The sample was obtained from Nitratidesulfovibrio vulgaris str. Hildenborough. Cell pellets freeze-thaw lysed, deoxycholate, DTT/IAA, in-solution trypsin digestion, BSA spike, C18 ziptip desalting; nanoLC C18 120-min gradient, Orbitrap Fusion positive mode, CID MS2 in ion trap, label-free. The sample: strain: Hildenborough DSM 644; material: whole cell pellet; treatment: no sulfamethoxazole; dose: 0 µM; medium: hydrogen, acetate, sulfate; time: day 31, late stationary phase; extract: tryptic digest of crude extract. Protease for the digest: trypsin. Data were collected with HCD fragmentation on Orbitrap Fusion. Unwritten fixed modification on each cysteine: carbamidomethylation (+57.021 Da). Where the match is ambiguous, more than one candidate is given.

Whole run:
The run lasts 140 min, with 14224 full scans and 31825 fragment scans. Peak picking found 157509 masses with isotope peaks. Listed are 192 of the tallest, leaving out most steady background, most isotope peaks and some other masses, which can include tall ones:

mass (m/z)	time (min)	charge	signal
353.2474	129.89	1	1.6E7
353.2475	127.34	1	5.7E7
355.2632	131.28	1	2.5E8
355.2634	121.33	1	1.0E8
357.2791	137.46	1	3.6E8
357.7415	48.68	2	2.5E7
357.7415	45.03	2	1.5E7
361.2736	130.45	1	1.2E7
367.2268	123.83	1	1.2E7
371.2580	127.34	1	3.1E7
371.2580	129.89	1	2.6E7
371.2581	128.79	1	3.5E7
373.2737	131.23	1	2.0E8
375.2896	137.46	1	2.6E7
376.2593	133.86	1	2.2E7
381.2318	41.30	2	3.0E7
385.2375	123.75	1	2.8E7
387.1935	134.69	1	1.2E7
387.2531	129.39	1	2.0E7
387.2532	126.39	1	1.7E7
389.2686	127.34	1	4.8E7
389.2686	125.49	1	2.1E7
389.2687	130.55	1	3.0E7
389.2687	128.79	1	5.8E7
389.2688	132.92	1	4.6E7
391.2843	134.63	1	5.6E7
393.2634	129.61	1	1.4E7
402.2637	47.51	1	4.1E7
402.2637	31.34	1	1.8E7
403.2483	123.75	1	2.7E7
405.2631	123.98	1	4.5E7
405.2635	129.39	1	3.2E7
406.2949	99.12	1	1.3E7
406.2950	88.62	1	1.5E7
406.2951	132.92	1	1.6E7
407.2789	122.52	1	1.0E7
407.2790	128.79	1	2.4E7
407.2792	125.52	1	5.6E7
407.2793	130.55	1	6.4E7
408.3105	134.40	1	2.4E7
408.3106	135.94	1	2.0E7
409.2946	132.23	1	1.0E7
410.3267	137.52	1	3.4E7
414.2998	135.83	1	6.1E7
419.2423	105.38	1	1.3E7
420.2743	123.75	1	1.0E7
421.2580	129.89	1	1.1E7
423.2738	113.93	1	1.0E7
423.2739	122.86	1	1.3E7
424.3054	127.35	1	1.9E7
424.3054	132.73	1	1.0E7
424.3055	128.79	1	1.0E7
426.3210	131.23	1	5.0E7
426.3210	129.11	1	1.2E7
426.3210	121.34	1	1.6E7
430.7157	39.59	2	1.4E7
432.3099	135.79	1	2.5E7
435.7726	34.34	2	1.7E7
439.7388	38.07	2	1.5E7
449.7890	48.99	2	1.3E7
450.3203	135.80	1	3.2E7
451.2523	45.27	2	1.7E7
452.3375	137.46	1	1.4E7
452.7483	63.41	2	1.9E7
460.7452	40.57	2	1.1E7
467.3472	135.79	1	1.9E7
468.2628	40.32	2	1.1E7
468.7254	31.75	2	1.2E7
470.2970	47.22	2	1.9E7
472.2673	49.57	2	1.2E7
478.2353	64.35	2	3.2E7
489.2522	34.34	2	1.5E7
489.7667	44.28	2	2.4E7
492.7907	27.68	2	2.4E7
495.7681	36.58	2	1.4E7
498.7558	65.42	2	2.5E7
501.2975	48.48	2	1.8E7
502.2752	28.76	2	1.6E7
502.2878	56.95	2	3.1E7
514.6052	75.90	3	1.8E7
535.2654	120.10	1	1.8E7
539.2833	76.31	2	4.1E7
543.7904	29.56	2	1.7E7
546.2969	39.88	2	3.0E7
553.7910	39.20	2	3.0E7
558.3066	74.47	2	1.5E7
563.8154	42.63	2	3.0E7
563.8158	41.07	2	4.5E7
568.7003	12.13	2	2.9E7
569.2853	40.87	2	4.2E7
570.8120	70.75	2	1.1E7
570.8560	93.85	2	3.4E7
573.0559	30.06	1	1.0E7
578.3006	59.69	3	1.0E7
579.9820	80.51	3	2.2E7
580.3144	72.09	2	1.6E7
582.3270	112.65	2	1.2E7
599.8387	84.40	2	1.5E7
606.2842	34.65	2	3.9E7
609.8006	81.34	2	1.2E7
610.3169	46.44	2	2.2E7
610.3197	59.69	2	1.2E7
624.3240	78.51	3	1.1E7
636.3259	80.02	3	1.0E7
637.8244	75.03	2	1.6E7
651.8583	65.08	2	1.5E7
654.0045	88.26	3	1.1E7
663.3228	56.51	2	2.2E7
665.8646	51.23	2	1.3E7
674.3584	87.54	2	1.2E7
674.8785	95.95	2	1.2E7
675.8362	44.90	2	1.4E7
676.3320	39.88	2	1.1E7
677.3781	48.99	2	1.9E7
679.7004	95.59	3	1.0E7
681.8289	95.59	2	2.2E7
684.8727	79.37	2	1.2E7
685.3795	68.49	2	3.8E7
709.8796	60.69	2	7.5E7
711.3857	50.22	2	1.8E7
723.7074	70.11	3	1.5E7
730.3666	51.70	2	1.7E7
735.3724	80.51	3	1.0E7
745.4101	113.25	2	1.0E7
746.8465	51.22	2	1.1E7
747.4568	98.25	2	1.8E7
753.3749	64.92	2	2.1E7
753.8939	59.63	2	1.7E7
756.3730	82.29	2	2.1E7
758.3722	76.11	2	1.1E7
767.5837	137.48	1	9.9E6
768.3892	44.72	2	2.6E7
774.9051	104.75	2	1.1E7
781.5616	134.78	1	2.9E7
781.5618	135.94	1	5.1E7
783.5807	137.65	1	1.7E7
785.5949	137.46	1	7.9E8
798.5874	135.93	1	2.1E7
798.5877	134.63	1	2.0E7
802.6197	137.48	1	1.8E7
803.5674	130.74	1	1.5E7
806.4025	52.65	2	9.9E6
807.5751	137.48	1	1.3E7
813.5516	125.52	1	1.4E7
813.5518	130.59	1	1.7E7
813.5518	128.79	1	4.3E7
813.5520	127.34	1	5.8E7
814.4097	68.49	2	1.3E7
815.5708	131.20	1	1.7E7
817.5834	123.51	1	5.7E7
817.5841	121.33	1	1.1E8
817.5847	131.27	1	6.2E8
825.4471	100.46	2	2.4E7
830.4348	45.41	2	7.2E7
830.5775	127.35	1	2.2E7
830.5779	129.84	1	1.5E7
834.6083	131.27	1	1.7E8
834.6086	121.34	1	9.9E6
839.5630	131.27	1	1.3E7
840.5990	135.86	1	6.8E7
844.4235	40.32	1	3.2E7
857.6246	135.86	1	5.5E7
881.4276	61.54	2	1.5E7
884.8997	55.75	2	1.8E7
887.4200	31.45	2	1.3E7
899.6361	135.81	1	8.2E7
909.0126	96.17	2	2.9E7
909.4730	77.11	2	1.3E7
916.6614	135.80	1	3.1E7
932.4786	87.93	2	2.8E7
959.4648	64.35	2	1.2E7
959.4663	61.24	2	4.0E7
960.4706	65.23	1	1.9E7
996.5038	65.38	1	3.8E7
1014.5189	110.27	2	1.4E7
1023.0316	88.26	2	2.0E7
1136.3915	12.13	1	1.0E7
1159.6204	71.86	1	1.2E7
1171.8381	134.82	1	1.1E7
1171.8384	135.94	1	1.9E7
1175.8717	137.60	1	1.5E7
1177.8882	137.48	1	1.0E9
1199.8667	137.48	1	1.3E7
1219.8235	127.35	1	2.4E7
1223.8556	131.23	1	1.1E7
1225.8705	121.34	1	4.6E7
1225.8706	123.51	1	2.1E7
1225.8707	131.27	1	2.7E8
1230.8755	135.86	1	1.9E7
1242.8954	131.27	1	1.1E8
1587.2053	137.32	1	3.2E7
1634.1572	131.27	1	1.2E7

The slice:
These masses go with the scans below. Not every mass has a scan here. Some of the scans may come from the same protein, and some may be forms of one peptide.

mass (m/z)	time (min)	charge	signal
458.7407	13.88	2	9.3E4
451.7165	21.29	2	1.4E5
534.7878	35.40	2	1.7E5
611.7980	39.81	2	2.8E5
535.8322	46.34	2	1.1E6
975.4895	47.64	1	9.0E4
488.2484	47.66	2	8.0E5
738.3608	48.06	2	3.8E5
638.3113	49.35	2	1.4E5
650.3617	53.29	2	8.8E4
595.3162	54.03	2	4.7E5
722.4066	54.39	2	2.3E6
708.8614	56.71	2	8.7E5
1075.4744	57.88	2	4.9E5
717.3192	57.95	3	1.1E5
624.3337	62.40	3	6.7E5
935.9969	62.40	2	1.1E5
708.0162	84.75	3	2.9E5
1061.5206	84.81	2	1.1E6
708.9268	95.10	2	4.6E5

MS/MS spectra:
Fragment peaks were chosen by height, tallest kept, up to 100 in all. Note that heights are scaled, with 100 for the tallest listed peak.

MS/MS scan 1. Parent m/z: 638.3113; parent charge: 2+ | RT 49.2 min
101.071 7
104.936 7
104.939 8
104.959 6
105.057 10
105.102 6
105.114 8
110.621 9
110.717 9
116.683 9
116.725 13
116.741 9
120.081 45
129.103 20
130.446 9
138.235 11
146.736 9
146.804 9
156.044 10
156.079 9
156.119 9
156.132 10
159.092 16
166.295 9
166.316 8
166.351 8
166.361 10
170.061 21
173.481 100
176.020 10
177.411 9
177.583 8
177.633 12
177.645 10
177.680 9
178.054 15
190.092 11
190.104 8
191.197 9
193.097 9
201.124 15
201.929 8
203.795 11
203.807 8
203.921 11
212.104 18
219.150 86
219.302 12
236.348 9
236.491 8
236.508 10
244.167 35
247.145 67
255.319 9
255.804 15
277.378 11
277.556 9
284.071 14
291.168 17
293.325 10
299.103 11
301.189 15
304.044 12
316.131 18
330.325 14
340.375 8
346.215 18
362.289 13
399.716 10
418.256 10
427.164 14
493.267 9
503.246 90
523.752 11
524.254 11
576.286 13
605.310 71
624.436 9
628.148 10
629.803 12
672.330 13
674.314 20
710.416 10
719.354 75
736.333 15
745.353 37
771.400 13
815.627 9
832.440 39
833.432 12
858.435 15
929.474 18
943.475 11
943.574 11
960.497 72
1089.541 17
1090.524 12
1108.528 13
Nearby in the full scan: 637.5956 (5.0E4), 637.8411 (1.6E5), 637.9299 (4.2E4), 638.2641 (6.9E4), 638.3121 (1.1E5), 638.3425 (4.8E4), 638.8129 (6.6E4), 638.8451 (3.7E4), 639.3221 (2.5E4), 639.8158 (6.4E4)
Fragment annotation: 101.071 Imm-Q; 159.092 Imm-W; 316.131 b2; 427.164 b3-NH3; 605.310 y5; 629.803 precursor-NH3²⁺; 719.354 y6; 832.440 y7; 943.475 y8-NH3; 960.497 y8; 1089.541 y9
Top candidate: WEQINPTTMR - confident

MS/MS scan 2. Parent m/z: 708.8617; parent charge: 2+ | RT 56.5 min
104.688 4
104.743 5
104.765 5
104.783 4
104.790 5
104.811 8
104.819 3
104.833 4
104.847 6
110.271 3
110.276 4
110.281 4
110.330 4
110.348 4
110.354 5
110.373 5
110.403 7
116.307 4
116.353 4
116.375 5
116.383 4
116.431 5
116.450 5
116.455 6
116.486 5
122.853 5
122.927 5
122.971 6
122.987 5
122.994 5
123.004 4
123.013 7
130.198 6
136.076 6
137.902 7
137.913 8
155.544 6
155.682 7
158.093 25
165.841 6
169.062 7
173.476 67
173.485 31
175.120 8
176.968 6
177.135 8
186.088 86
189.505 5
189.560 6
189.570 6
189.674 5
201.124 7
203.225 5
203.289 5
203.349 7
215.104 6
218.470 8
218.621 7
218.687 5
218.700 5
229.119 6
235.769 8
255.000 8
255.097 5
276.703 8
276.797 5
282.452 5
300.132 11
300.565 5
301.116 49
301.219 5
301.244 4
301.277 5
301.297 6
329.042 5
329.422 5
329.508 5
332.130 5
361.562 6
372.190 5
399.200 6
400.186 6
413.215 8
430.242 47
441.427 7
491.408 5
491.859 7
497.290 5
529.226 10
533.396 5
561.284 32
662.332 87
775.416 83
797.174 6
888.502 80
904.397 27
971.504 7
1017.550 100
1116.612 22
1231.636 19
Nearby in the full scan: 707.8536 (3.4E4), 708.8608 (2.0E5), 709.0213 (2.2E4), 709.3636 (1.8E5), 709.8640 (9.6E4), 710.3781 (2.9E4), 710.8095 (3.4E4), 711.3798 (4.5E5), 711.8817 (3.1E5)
Fragment annotation: 158.093 a2; 169.062 b2-NH3; 175.120 y1; 186.088 b2; 201.124 int. VE-CO; 215.104 int. DV; 229.119 int. VE; 301.116 b3; 372.190 a4; 400.186 b4; 413.215 y4-NH3; 430.242 y4; 529.226 b5; 561.284 y5; 662.332 y6; 775.416 y7; 888.502 y8; 1017.550 y9; 1116.612 y10; 1231.636 y11
Top candidate: NADVELITMPSAR - confident

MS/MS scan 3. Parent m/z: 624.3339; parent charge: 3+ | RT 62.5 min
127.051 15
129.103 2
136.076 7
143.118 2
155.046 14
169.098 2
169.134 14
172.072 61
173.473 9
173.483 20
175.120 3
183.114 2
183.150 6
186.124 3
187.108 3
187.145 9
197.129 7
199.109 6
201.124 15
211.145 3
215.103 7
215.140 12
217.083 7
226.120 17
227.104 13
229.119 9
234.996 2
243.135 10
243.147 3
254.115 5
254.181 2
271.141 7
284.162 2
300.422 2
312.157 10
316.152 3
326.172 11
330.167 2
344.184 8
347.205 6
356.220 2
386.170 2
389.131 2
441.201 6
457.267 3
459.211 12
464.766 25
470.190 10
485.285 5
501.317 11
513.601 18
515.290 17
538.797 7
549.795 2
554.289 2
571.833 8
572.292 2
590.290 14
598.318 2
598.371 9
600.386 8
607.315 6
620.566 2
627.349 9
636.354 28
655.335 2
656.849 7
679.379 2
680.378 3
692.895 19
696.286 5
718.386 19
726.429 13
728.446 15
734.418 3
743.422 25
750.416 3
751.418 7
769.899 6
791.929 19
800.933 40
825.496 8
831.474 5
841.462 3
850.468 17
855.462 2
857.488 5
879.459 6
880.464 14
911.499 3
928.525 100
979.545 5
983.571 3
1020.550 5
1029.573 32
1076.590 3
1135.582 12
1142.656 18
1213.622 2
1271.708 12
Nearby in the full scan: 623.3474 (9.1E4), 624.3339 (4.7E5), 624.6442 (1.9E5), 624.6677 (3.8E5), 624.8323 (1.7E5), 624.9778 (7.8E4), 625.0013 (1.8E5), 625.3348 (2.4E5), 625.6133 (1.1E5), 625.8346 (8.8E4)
Fragment annotation: 155.046 b2-NH3; 172.072 b2; 175.120 y1; 183.150 int. PI-CO; 187.108 int. VD-CO; 187.145 int. TI-CO; 197.129 int. TI-H2O; 199.109 int. TP; 211.145 int. PI; 215.103 int. VD; 215.140 int. TI; 217.083 int. DT; 243.135 int. IE; 243.147 a3; 254.115 b3-NH3; 271.141 b3; 312.157 int. DTI-H2O; 316.152 int. VDT; 326.172 int. TIE-H2O; 330.167 int. DTI; 344.184 int. TIE; 347.205 y3; 356.220 int. IEL; 386.170 b4; 457.267 int. TIEL; 459.211 int. DTIE; 464.766 y8²⁺; 470.190 b5-NH3; 515.290 y9²⁺; 571.833 y10²⁺; 590.290 y5; 627.349 y11-H2O²⁺; 636.354 y11²⁺; 692.895 y12²⁺; 718.386 y6; 734.418 y13-H2O²⁺; 743.422 y13²⁺; 791.929 y14-H2O²⁺; 800.933 y14²⁺; 831.474 y7; 841.462 y15-H2O²⁺; 850.468 y15²⁺; 911.499 y8-NH3; 928.525 y8; 1029.573 y9; 1142.656 y10; 1271.708 y11
Top candidate: GNVDTIELTPIKNEATR - confident

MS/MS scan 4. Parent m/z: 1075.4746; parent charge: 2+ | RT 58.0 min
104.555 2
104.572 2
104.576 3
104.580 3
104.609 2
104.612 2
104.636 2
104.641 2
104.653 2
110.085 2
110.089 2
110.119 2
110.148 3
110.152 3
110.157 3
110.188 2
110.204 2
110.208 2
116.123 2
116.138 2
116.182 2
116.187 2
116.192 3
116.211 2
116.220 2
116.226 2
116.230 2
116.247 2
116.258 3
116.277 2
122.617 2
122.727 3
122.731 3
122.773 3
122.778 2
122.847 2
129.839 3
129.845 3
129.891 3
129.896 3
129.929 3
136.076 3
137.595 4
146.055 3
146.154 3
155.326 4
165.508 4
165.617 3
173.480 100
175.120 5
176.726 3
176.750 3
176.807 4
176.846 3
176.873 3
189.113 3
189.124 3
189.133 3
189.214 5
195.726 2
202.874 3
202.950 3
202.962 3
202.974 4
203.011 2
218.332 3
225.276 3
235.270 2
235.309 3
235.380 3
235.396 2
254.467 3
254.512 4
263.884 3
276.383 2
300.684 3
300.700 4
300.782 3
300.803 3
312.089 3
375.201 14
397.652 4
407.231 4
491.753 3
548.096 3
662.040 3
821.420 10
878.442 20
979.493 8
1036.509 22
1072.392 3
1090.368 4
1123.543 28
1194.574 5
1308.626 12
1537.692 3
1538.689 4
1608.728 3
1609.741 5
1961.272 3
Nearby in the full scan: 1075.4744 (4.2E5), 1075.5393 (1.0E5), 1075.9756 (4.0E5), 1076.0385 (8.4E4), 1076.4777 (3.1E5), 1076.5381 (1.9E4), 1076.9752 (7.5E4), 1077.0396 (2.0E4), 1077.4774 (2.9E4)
Fragment annotation: 136.076 Imm-Y; 175.120 y1; 375.201 y3; 821.420 y7; 878.442 y8; 979.493 y9; 1036.509 y10; 1123.543 y11; 1194.574 y12; 1308.626 y13; 1537.692 y15; 1538.689 y15+i; 1608.728 y16; 1609.741 y16+i
Top candidate: SGYSFANDNASGTGPYSVAER - confident

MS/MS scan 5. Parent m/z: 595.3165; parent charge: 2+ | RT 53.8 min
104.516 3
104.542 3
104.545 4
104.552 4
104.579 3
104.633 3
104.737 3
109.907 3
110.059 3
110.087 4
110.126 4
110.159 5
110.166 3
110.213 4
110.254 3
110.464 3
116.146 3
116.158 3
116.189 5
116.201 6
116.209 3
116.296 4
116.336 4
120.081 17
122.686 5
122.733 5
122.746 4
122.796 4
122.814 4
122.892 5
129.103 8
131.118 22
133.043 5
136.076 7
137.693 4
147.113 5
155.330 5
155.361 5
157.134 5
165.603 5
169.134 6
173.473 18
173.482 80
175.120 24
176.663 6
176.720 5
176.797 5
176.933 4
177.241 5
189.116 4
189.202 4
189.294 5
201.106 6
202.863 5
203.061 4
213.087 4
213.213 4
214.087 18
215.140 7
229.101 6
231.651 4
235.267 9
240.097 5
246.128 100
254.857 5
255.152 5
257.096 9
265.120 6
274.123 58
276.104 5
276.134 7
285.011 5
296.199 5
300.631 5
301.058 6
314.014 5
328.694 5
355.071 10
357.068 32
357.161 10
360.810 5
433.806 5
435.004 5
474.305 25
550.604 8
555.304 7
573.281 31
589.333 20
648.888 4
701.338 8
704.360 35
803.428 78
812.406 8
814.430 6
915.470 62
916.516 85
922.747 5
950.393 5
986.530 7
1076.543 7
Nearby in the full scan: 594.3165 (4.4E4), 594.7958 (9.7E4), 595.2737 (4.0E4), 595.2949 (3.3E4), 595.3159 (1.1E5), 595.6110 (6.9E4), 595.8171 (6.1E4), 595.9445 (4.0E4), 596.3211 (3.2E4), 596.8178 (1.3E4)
Fragment annotation: 133.043 Imm-C(cam); 175.120 y1; 246.128 a2; 274.123 b2; 474.305 y4; 589.333 y5; 704.360 y6; 803.428 y7; 916.516 y8; 1076.543 y9
Top candidate: ICIVDDSIVR - confident

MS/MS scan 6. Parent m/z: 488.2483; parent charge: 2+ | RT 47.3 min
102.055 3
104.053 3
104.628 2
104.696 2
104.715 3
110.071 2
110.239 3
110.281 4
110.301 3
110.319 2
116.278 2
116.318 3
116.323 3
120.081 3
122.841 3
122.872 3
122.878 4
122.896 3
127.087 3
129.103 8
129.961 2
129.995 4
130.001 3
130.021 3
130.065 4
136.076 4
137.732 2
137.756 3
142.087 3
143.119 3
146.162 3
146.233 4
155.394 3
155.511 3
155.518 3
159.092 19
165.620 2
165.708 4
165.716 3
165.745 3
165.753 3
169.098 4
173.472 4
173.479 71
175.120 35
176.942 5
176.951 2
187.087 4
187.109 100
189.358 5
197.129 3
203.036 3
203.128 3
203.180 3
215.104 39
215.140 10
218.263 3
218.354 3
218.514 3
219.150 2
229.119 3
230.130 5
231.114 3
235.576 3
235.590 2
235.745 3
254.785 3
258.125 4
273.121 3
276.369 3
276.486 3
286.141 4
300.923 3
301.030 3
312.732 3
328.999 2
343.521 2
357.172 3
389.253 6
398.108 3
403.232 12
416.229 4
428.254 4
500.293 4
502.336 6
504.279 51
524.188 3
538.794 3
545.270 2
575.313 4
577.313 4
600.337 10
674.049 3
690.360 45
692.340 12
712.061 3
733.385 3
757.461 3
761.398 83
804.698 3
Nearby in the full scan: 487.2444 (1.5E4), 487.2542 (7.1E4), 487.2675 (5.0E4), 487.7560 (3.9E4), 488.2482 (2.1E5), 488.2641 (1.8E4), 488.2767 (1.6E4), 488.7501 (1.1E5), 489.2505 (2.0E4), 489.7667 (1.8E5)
Fragment annotation: 159.092 Imm-W; 175.120 y1; 187.109 a2; 197.129 int. TL-H2O; 215.104 b2; 215.140 int. TL; 229.119 int. LD; 230.130 int. AW-CO; 258.125 int. AW; 273.121 y2-NH3; 286.141 b3; 403.232 y3; 504.279 y4; 690.360 y5; 761.398 y6
Top candidate: DVAWTLDR - confident

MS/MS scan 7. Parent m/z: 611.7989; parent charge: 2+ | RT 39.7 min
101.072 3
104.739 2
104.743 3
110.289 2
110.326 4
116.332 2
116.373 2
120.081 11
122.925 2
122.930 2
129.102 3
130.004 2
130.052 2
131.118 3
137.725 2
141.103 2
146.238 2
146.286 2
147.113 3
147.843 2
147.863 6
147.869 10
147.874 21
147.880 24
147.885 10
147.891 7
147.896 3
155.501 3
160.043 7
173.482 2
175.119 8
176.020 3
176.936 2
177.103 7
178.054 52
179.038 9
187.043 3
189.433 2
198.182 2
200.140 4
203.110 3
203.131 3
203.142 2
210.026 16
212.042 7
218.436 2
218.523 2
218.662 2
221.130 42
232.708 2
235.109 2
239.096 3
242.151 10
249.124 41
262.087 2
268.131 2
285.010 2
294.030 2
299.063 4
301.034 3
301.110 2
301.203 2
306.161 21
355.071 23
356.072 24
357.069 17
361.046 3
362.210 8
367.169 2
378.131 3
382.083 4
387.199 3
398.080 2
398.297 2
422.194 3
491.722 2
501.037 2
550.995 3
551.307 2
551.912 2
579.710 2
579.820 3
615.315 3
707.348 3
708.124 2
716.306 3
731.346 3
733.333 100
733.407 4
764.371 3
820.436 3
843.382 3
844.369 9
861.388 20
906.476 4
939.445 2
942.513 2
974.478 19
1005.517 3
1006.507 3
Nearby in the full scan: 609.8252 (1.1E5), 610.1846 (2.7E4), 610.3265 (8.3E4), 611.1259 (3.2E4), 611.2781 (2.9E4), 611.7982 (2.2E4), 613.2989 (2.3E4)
Fragment annotation: 101.072 Imm-Q; 120.081 Imm-F; 175.119 y1; 221.130 a2; 242.151 int. IQ; 249.124 b2; 306.161 y2; 362.210 b3; 367.169 y6²⁺; 422.194 y7-H2O²⁺; 716.306 y6-NH3; 733.333 y6; 843.382 y7-H2O; 844.369 y7-NH3; 861.388 y7; 974.478 y8
Top candidate: TFIQPSQDMR - confident

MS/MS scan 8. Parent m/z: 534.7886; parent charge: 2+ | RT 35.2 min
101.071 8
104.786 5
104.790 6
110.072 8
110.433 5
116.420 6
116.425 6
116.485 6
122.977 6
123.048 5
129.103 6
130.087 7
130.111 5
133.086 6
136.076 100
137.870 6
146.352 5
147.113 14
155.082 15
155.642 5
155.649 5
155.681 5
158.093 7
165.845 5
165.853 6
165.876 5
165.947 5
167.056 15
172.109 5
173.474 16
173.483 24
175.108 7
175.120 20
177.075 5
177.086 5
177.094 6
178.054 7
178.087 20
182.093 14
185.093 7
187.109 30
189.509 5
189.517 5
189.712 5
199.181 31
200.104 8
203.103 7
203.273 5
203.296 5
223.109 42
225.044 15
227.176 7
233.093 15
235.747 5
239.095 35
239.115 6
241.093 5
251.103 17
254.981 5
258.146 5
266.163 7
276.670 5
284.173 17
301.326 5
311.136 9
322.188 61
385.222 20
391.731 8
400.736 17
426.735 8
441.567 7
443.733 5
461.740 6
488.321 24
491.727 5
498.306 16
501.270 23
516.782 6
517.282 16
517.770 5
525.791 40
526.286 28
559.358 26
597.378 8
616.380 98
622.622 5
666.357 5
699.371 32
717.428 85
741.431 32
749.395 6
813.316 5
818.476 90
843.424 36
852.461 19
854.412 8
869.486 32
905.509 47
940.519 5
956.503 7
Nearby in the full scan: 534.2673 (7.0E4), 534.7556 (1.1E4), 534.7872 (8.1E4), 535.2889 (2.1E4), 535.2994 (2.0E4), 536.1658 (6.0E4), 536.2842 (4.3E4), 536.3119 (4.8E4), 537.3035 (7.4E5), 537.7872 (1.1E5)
Fragment annotation: 136.076 Imm-Y; 158.093 y1-NH3; 175.108 int. TT-CO; 175.120 y1; 185.093 int. TT-H2O; 199.181 int. LI-CO; 203.103 int. TT; 223.109 a2; 227.176 int. LI; 233.093 b2-H2O; 251.103 b2; 400.736 y8-H2O²⁺; 488.321 y4; 559.358 y5; 616.380 y6; 717.428 y7; 818.476 y8; 905.509 y9
Top candidate: YSTTGASLIR - confident
Further peaks fit a co-eluting peptide: QAQGSVLTHK (2+, m/z 534.79): 147.113 y1; 200.104 b2; 284.173 y2; 385.222 y3; 498.306 y4; 597.378 y5; 741.431 y7; 869.486 y8; 940.519 y9

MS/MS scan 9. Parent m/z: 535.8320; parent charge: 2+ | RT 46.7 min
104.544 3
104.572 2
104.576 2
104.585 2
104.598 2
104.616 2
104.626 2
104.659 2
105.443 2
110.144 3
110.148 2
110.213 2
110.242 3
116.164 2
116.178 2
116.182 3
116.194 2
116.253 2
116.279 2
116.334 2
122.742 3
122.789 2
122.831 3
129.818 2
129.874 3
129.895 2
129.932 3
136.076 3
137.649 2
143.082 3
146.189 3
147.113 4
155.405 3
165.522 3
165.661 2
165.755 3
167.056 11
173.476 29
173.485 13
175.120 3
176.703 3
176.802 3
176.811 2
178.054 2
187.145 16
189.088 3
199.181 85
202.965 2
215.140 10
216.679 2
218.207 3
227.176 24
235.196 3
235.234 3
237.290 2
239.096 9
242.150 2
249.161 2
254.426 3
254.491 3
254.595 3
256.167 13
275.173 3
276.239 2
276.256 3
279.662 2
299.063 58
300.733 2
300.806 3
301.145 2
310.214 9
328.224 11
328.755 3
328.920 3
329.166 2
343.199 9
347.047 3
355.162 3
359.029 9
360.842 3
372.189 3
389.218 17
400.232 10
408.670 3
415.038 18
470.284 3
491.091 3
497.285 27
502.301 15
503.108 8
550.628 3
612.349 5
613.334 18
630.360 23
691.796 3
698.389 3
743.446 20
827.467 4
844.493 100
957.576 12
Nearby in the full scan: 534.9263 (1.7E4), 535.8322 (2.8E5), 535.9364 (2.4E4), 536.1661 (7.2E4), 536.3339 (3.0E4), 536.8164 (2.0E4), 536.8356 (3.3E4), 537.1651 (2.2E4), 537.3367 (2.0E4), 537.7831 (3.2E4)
Fragment annotation: 147.113 y1; 187.145 int. IT-CO; 199.181 a2; 215.140 int. IT; 227.176 b2; 242.150 int. IQ; 275.173 y2; 310.214 b3-H2O; 328.224 b3; 343.199 int. TIQ; 372.189 y3-NH3; 389.218 y3; 470.284 y8-H2O²⁺; 502.301 y4; 613.334 y5-NH3; 630.360 y5; 743.446 y6; 827.467 y7-NH3; 844.493 y7; 957.576 y8
Top candidate: IITIQLNQK - confident

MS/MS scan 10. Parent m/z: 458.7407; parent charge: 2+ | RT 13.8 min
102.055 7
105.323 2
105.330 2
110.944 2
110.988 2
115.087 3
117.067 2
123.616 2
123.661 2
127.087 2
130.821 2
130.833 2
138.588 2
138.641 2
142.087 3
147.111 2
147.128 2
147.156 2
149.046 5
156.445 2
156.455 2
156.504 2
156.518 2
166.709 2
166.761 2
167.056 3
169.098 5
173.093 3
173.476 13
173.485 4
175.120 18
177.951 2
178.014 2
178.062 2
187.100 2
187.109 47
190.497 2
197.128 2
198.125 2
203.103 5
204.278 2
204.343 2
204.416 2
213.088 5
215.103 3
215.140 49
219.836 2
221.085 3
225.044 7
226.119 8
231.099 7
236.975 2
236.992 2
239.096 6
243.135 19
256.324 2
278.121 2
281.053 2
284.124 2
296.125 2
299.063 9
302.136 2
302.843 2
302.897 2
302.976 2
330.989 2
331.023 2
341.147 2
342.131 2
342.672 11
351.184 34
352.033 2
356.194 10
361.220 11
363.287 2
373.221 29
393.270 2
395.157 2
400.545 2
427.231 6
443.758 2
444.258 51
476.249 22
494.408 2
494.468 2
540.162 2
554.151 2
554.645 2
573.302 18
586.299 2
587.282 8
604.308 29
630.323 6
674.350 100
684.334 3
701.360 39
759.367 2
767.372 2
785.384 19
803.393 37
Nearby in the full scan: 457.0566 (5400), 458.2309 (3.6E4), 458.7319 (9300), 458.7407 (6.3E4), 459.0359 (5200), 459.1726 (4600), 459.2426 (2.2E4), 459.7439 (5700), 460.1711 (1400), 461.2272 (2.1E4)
Fragment annotation: 102.055 Imm-E; 169.098 int. AP; 175.120 y1; 203.103 int. ET-CO; 213.088 int. ET-H2O; 215.140 a2; 231.099 int. ET; 243.135 b2; 284.124 int. TEA-H2O; 302.136 int. TEA; 356.194 y3-NH3; 373.221 y3; 427.231 y4-NH3; 444.258 y4; 573.302 y5; 674.350 y6; 785.384 y7-H2O; 803.393 y7
Top candidate: IETEAPTR - confident
Further peaks fit a co-eluting peptide: DVPQDSVR (2+, m/z 458.23): 215.103 b2; 361.220 y3; 476.249 y4; 604.308 y5; 701.360 y6

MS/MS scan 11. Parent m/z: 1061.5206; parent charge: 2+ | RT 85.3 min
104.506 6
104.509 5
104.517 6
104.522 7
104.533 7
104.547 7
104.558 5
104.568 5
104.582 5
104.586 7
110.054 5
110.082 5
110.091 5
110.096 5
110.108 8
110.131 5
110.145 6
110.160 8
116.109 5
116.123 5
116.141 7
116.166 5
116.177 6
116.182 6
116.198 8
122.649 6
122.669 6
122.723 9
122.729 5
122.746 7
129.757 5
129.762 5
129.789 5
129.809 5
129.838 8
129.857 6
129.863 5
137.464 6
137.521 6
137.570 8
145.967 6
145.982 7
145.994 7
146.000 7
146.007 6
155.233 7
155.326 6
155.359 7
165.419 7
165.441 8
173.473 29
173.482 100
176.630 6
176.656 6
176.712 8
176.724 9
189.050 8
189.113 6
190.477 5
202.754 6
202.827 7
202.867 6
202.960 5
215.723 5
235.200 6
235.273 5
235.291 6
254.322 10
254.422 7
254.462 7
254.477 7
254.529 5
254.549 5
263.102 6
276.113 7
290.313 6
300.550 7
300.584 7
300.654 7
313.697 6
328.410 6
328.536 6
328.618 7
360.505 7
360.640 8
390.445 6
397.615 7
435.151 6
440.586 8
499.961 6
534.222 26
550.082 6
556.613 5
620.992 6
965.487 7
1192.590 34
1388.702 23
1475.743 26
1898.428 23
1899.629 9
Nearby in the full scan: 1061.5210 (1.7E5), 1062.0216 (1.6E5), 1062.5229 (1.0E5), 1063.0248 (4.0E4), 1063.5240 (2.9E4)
Fragment annotation: 534.222 b5; 1192.590 y10; 1388.702 y12; 1475.743 y13
Top candidate: GDVDFISPVPVQDYDQLSK - tentative

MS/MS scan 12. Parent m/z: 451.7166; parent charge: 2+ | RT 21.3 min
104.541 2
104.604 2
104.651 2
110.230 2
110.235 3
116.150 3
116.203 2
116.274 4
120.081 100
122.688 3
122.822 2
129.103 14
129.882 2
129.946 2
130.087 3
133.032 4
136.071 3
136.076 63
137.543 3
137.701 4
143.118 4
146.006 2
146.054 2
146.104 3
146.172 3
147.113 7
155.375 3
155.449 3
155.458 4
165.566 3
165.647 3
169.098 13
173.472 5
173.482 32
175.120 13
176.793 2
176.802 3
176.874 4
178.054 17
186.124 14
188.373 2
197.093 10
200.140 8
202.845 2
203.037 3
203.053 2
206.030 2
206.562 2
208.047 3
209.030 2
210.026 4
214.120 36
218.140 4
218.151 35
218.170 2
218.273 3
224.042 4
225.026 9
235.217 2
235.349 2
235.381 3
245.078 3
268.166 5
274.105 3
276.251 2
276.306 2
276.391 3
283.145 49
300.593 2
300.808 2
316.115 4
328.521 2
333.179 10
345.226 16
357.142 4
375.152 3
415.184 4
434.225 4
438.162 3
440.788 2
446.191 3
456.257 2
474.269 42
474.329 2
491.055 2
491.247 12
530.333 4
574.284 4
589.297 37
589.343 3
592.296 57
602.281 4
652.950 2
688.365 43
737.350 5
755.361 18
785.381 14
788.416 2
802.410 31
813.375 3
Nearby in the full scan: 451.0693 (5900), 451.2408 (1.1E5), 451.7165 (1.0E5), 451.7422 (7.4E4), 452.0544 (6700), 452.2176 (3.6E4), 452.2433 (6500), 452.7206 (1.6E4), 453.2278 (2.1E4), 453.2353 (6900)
Fragment annotation: 120.081 Imm-F; 129.103 y1-H2O; 130.087 y1-NH3; 136.076 Imm-Y; 147.113 y1; 200.140 y2-H2O; 218.151 y2; 274.105 int. GTD; 283.145 a2; 333.179 y3; 375.152 int. TGTD; 434.225 y4; 491.247 y5; 574.284 y6-H2O; 592.296 y6; 737.350 y7-H2O; 755.361 y7
Top candidate: FYTGTDAK - confident

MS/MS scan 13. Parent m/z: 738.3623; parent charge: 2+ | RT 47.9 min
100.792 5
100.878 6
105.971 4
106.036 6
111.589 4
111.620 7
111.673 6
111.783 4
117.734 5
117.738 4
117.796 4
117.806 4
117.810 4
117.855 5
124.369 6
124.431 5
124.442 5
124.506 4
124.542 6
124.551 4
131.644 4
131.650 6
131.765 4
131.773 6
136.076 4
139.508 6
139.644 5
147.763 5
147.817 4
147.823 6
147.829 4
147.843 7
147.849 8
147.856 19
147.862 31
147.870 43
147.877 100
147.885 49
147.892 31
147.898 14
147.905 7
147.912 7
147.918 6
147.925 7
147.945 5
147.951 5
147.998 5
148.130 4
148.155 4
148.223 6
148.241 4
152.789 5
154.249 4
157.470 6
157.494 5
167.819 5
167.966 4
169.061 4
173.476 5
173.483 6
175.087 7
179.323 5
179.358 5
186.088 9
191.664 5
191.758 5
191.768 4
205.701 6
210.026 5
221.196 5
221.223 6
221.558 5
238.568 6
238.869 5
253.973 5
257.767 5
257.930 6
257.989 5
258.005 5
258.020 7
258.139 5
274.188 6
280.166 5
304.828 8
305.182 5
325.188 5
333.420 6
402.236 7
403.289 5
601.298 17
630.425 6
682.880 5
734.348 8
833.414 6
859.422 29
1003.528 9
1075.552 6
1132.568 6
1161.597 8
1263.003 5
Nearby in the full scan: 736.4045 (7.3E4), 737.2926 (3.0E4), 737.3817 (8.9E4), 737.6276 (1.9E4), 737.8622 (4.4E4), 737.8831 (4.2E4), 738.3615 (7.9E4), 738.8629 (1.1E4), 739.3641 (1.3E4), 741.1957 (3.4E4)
Fragment annotation: 169.061 b2-NH3; 186.088 b2; 734.348 y6; 833.414 y7; 1003.528 y9; 1161.597 y11
Top candidate: GQESAGIVTWDGQK - fairly confident

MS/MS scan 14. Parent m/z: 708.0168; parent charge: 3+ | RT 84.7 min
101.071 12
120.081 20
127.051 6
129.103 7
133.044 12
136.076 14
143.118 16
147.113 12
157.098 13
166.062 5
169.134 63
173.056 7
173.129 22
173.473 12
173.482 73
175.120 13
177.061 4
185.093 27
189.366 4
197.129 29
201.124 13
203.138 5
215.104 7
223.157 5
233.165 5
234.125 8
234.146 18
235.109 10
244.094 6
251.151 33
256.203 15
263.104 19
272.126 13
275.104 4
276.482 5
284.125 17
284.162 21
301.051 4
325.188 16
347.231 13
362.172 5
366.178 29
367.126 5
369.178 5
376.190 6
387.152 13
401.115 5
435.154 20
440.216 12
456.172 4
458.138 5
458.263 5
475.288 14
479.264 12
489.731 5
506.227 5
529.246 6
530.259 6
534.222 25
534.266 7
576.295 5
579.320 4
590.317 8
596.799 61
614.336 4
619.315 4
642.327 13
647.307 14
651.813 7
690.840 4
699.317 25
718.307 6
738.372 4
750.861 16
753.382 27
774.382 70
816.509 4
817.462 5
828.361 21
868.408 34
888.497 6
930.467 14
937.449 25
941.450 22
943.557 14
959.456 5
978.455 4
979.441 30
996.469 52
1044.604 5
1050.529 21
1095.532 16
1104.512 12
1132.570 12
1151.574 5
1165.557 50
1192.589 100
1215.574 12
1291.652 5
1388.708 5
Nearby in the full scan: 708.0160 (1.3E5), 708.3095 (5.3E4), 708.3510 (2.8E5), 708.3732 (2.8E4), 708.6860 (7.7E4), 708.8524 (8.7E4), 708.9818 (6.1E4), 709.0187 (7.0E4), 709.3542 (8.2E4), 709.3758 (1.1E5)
Fragment annotation: 101.071 Imm-Q; 120.081 Imm-F; 129.103 y1-H2O; 136.076 Imm-Y; 147.113 y1; 173.056 b2; 234.146 y2; 272.126 b3; 284.162 int. SPV; 325.188 int. PVQ; 347.231 y3; 362.172 int. VDF; 376.190 int. DFI; 387.152 b4; 440.216 int. PVQD; 458.263 y4-NH3; 475.288 y4; 489.731 y8-H2O²⁺; 506.227 a5; 534.222 b5; 590.317 y5; 596.799 y10²⁺; 619.315 a6; 647.307 b6; 718.307 int. PVQDYD; 738.372 y13²⁺; 753.382 y6; 868.408 y7; 930.467 b9; 978.455 y8-H2O; 979.441 y8-NH3; 996.469 y8; 1095.532 y9; 1192.589 y10; 1291.652 y11; 1388.708 y12
Top candidate: GDVDFISPVPVQDYDQLSK - confident
Further peaks fit a co-eluting peptide: LHDLYPFPEER (2+, m/z 708.35): 175.120 y1; 251.151 b2; 366.178 b3; 479.264 b4; 530.259 y4; 642.327 b5; 774.382 y6; 937.449 y7; 1050.529 y8; 1165.557 y9

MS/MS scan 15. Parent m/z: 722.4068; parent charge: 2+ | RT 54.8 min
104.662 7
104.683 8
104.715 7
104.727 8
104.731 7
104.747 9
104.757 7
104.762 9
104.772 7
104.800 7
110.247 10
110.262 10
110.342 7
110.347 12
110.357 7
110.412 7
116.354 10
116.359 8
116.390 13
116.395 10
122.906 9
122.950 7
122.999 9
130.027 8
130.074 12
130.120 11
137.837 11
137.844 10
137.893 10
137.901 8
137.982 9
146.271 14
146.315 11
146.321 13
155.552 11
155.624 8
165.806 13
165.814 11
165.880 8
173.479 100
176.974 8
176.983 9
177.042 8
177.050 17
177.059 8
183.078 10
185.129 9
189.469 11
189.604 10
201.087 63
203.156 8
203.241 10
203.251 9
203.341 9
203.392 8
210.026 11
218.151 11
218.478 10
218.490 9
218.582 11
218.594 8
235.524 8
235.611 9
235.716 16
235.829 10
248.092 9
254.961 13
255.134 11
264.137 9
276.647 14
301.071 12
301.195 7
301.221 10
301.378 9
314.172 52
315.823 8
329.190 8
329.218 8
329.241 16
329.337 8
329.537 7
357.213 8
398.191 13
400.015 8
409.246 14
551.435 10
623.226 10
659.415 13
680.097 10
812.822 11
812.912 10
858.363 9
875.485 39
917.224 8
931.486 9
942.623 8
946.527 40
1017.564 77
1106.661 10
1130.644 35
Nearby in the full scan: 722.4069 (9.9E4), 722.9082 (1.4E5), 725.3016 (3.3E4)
Fragment annotation: 183.078 b2-H2O; 201.087 b2; 218.151 y2; 314.172 b3; 357.213 int. IAAT; 409.246 b4-H2O; 659.415 y7; 875.485 y9; 946.527 y10; 1017.564 y11; 1130.644 y12
Top candidate: EAIIAATDTAGIVAK - confident

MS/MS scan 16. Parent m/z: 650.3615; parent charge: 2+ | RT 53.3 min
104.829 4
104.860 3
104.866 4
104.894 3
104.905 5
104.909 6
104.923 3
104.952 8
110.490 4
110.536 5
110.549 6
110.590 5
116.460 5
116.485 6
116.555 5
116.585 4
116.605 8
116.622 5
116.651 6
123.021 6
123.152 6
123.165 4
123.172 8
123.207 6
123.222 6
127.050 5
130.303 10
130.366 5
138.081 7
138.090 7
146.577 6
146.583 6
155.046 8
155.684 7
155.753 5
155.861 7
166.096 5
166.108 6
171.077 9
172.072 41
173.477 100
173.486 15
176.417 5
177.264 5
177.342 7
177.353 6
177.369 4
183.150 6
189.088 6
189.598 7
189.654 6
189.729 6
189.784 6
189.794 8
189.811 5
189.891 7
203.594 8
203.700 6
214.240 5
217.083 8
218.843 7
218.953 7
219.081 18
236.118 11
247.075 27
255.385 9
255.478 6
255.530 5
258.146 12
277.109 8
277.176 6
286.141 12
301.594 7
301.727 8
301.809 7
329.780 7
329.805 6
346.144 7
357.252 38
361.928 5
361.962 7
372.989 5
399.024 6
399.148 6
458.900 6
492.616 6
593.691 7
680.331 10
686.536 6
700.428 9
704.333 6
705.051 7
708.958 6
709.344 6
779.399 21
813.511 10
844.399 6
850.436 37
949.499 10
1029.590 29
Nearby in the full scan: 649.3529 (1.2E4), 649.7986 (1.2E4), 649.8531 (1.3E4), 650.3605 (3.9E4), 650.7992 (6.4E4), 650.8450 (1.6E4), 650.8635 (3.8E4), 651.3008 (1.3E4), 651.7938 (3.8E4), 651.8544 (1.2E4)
Relative to scan 3, the neutral mass is about 571.27 Da lighter. Recurring here: scan 3's b2. Moved by the same mass: scan 3's y8 to 357.252 (y3 here), y11 to 700.428 (y6 here).
Fragment annotation: 155.046 b2-NH3; 172.072 b2; 357.252 y3; 700.428 y6; 813.511 y7; 1029.590 y9
Top candidate: GNVDTIELTPIK - fairly confident

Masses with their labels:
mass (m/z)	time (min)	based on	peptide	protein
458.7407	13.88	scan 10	IETEAPTR	purF
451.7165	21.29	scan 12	FYTGTDAK	Oligopeptide/dipeptide ABC transporter, periplasmic oligopeptide/dipeptide-binding protein (Q72FP4)
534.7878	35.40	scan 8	YSTTGASLIR	purF
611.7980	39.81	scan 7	TFIQPSQDMR	purF
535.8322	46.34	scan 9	IITIQLNQK	Oligopeptide/dipeptide ABC transporter, periplasmic oligopeptide/dipeptide-binding protein (Q72FP4)
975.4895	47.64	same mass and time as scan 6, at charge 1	DVAWTLDR	Oligopeptide/dipeptide ABC transporter, periplasmic oligopeptide/dipeptide-binding protein (Q72FP4)
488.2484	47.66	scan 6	DVAWTLDR	Oligopeptide/dipeptide ABC transporter, periplasmic oligopeptide/dipeptide-binding protein (Q72FP4)
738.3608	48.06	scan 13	GQESAGIVTWDGQK	purF
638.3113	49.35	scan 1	WEQINPTTMR	Oligopeptide/dipeptide ABC transporter, periplasmic oligopeptide/dipeptide-binding protein (Q72FP4)
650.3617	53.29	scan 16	GNVDTIELTPIK	Oligopeptide/dipeptide ABC transporter, periplasmic oligopeptide/dipeptide-binding protein (Q72FP4)
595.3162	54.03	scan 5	ICIVDDSIVR	purF
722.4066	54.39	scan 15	EAIIAATDTAGIVAK	Oligopeptide/dipeptide ABC transporter, periplasmic oligopeptide/dipeptide-binding protein (Q72FP4)
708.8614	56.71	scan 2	NADVELITMPSAR	Oligopeptide/dipeptide ABC transporter, periplasmic oligopeptide/dipeptide-binding protein (Q72FP4)
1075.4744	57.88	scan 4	SGYSFANDNASGTGPYSVAER	Oligopeptide/dipeptide ABC transporter, periplasmic oligopeptide/dipeptide-binding protein (Q72FP4)
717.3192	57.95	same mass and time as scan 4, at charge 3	SGYSFANDNASGTGPYSVAER	Oligopeptide/dipeptide ABC transporter, periplasmic oligopeptide/dipeptide-binding protein (Q72FP4)
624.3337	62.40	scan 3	GNVDTIELTPIKNEATR	Oligopeptide/dipeptide ABC transporter, periplasmic oligopeptide/dipeptide-binding protein (Q72FP4)
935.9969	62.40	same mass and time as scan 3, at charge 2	GNVDTIELTPIKNEATR	Oligopeptide/dipeptide ABC transporter, periplasmic oligopeptide/dipeptide-binding protein (Q72FP4)
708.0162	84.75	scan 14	GDVDFISPVPVQDYDQLSK	Oligopeptide/dipeptide ABC transporter, periplasmic oligopeptide/dipeptide-binding protein (Q72FP4)
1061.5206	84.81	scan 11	GDVDFISPVPVQDYDQLSK (uncertain)	Oligopeptide/dipeptide ABC transporter, periplasmic oligopeptide/dipeptide-binding protein (Q72FP4), if the peptide is right
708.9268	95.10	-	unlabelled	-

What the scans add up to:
- Scans 1, 2, 3, 4, 6, 9, 12, 14, 15 and 16: 10 peptides of Oligopeptide/dipeptide ABC transporter, periplasmic oligopeptide/dipeptide-binding protein (DVU_0169, Q72FP4). These scans cover residues 79-88, 107-114, 164-171, 181-201, 220-236, 243-283 and 295-309 of its 520 residues. Scan 11 may belong here too.
- Scans 5, 7, 8, 10 and 13: 5 peptides of Amidophosphoribosyltransferase (purF, Q72FQ2). These scans cover residues 32-45, 79-88, 233-240, 318-327 and 347-356 of its 462 residues.